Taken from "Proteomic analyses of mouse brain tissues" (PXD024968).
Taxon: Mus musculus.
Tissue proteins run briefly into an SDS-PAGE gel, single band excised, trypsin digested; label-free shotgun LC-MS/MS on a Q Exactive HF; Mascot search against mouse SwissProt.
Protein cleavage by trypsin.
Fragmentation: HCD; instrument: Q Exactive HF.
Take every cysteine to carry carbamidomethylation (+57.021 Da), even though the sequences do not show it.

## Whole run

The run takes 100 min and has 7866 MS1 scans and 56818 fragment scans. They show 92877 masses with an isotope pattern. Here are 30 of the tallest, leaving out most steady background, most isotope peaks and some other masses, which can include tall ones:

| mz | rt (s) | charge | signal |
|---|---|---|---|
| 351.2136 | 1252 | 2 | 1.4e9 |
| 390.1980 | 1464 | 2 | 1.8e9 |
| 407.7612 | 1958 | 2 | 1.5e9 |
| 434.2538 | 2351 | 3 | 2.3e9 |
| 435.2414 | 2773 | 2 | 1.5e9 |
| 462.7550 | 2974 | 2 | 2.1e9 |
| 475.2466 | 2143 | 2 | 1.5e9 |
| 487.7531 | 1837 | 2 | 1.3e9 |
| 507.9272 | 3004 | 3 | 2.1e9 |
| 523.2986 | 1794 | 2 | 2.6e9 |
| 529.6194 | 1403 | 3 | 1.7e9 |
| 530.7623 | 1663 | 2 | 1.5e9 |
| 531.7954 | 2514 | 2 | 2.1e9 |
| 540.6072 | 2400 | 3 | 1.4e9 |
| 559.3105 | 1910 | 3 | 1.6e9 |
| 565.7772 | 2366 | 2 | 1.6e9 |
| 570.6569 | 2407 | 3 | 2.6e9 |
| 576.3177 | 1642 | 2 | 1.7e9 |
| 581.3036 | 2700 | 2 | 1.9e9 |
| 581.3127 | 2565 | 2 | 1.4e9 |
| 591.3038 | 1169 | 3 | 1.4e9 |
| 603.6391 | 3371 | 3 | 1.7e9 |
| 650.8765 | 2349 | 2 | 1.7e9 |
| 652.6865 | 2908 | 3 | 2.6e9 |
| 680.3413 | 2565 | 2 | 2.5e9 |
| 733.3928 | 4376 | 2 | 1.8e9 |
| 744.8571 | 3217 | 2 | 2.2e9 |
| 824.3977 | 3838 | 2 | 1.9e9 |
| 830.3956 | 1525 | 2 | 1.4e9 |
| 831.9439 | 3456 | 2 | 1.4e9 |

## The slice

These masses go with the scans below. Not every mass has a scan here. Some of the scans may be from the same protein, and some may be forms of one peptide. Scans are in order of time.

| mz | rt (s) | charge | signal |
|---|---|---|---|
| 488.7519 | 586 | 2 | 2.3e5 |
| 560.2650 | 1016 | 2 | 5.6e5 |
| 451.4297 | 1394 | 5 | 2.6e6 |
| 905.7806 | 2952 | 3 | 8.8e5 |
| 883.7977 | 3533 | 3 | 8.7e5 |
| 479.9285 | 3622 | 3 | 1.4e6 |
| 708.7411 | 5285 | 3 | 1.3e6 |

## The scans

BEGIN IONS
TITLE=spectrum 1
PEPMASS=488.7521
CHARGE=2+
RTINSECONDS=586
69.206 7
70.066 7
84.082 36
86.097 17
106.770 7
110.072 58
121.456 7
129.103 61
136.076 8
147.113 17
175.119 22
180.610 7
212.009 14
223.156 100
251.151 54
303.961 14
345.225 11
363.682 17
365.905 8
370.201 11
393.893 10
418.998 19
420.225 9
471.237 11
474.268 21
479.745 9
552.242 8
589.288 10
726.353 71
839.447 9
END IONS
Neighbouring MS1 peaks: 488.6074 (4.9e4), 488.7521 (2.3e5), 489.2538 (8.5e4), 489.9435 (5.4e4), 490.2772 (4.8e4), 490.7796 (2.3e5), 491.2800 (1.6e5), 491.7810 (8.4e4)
Putative peptide: HIHDEGLR (prob. 0.99)
Matched peaks: {"y1": 175.119, "y3": 345.225, "y4": 474.268, "y5": 589.288, "y6": 726.353, "y6^2+": 363.682, "y7": 839.447, "y7^2+": 420.225, "b2": 251.151, "b3-H2O": 370.201, "a2": 223.156, "prec-H2O^2+": 479.745, "immonium L/I": 86.097, "immonium H": 110.072}

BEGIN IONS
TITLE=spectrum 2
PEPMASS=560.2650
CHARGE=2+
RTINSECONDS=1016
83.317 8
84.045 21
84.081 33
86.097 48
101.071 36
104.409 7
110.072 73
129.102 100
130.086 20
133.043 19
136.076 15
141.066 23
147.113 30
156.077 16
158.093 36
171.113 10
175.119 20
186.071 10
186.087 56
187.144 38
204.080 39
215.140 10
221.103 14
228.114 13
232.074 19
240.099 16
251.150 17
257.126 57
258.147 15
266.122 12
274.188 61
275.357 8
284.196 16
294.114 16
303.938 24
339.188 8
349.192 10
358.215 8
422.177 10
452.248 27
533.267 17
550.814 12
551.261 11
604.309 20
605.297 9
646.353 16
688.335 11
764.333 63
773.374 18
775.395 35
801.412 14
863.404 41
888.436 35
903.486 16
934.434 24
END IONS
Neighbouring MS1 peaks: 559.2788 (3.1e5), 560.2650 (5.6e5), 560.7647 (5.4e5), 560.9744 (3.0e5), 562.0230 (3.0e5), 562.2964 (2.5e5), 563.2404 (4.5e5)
Putative peptide: NAAVCAGSDVR (prob. 0.99)
Matched peaks: {"y1": 175.119, "y2": 274.188, "y5": 533.267, "y6": 604.309, "y7": 764.333, "y8": 863.404, "y9": 934.434, "b2": 186.087, "b3": 257.126, "b3-NH3": 240.099, "a2": 158.093, "prec-H2O^2+": 551.261, "immonium C(cam)": 133.043}

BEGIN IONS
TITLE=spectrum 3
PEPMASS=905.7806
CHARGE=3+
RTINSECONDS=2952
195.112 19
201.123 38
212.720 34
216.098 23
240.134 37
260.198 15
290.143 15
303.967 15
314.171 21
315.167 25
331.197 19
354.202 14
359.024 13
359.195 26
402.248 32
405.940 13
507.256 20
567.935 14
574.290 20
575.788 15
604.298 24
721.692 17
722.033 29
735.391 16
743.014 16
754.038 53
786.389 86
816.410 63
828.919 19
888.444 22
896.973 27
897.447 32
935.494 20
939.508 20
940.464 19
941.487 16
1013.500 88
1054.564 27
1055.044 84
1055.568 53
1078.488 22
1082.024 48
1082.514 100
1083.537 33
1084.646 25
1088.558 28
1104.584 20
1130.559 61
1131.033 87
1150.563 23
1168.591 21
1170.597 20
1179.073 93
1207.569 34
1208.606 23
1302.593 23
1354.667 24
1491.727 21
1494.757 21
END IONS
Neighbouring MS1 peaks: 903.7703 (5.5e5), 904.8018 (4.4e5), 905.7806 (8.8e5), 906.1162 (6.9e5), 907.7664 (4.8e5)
Putative peptide: ISGTPPPSVTWTHFGHPVNEGDNLR (prob. 0.99)
Matched peaks: {"y3": 402.248, "y5": 574.290, "y9": 1013.500, "y9^2+": 507.256, "y10": 1150.563, "y10^2+": 575.788, "y11": 1207.569, "y11^2+": 604.298, "y12": 1354.667, "y13": 1491.727, "y16^2+": 940.464, "y19^2+": 1082.024, "y20^2+": 1130.559, "y21^2+": 1179.073, "b2": 201.123, "b4": 359.195, "b3-H2O": 240.134, "a4": 331.197}

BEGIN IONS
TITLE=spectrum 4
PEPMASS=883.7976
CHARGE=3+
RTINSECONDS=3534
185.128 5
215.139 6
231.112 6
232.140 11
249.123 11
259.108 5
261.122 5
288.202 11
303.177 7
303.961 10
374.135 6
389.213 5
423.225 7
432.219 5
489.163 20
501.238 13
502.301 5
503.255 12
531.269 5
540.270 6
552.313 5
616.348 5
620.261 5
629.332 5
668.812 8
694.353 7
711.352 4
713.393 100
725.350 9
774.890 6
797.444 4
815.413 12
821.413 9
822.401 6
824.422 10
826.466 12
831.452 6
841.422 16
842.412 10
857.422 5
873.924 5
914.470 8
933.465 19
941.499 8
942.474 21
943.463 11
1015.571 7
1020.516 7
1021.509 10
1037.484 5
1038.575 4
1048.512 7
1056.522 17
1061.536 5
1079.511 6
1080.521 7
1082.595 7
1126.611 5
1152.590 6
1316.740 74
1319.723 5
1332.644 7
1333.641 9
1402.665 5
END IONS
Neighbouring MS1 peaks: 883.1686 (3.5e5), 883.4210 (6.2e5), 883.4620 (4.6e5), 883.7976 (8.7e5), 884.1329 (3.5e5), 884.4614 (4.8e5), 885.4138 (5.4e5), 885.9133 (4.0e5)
Putative peptide: LAPPEVPQTYHDTALVVWKPGDGR selected as M+3 (prob. 0.90)
Matched peaks: {"y2": 232.140, "y5": 501.238, "y6": 629.332, "y7": 815.413, "y8": 914.470, "y10": 1126.611, "y15^2+": 857.422, "y18^2+": 1020.516, "y22^3+": 821.413, "b2": 185.128, "b13^2+": 725.350, "y19-NH3^2+": 1061.536}

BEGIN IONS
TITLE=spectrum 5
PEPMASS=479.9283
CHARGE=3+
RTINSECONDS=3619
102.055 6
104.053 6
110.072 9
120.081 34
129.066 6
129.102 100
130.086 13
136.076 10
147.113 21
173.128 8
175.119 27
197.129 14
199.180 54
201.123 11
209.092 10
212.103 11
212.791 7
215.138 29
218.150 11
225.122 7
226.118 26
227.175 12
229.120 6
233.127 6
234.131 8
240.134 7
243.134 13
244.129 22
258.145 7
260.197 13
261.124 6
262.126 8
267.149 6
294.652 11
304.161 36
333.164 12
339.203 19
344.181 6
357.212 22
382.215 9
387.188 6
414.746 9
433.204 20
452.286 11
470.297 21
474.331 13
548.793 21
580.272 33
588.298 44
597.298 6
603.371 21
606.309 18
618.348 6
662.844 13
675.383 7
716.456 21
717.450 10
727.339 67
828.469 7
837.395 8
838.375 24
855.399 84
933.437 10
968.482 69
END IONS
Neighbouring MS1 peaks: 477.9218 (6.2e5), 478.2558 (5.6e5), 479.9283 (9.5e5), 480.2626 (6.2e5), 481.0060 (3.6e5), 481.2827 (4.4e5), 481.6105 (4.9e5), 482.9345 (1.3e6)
Putative peptide: ILDKLQFFEER (prob. 0.99)
Matched peaks: {"y1": 175.119, "y2": 304.161, "y3": 433.204, "y4": 580.272, "y5": 727.339, "y6": 855.399, "y7": 968.482, "y8^2+": 548.793, "y9^2+": 606.309, "y10^2+": 662.844, "b2": 227.175, "b4": 470.297, "y6-H2O": 837.395, "y6-NH3": 838.375, "y9-H2O^2+": 597.298, "b4-H2O": 452.286, "a2": 199.180, "int(LD-CO)": 201.123, "int(LD)": 229.120, "int(DK)": 244.129, "int(LDK)": 357.212, "immonium E": 102.055, "immonium F": 120.081}

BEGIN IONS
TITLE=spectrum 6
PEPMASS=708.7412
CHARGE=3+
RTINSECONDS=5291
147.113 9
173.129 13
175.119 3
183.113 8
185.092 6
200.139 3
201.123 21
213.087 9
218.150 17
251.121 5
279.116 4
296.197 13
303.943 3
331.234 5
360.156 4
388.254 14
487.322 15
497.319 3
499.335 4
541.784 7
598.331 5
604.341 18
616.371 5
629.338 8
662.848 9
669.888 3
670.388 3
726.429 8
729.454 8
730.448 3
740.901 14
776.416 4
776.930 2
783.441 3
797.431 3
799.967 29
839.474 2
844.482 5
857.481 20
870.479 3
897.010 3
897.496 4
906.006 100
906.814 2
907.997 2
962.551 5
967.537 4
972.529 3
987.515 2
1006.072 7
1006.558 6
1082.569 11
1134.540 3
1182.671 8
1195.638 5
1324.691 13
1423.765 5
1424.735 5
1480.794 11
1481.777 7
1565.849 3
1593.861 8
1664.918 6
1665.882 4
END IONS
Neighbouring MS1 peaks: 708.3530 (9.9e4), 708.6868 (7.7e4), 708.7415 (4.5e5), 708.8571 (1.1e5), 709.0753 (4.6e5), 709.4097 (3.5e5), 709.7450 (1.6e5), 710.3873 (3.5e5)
Putative peptide: LSIPDFLRPLQDLEVGLAK (prob. 0.99)
Matched peaks: {"y1": 147.113, "y2": 218.150, "y3": 331.234, "y4": 388.254, "y5": 487.322, "y6": 616.371, "y7": 729.454, "y8": 844.482, "y9": 972.529, "y11": 1182.671, "y12^2+": 669.888, "y13^2+": 726.429, "y14^2+": 799.967, "y15^2+": 857.481, "y16^2+": 906.006, "y16^3+": 604.341, "y17^2+": 962.551, "y18^2+": 1006.072, "b2": 201.123, "b16^2+": 897.496, "y2-H2O": 200.139, "y16-H2O^2+": 897.010, "b2-H2O": 183.113, "b3-H2O": 296.197, "a2": 173.129, "int(PD-CO)": 185.092, "int(PD)": 213.087, "int(PDF)": 360.156, "int(PDFLR)": 629.338, "y12^2+ isotope": 670.388}

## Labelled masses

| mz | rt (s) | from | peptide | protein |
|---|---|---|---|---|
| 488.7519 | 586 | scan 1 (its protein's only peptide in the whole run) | HIHDEGLR | Cul2 (rests on one peptide) |
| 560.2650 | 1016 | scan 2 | NAAVCAGSDVR | Speg |
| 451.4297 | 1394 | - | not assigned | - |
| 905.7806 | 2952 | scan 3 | ISGTPPPSVTWTHFGHPVNEGDNLR | Speg |
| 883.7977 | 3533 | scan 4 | LAPPEVPQTYHDTALVVWKPGDGR selected as M+3 | Speg |
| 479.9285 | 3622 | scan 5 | ILDKLQFFEER | Speg |
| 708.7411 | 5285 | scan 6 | LSIPDFLRPLQDLEVGLAK | Speg |

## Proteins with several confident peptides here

- Scans 2, 3, 4, 5 and 6: 5 peptides of Striated muscle-specific serine/threonine-protein kinase (Speg, Q62407). These scans cover residues 53-63, 404-414, 1092-1116, 1190-1208 and 2684-2707 of its 3262 residues.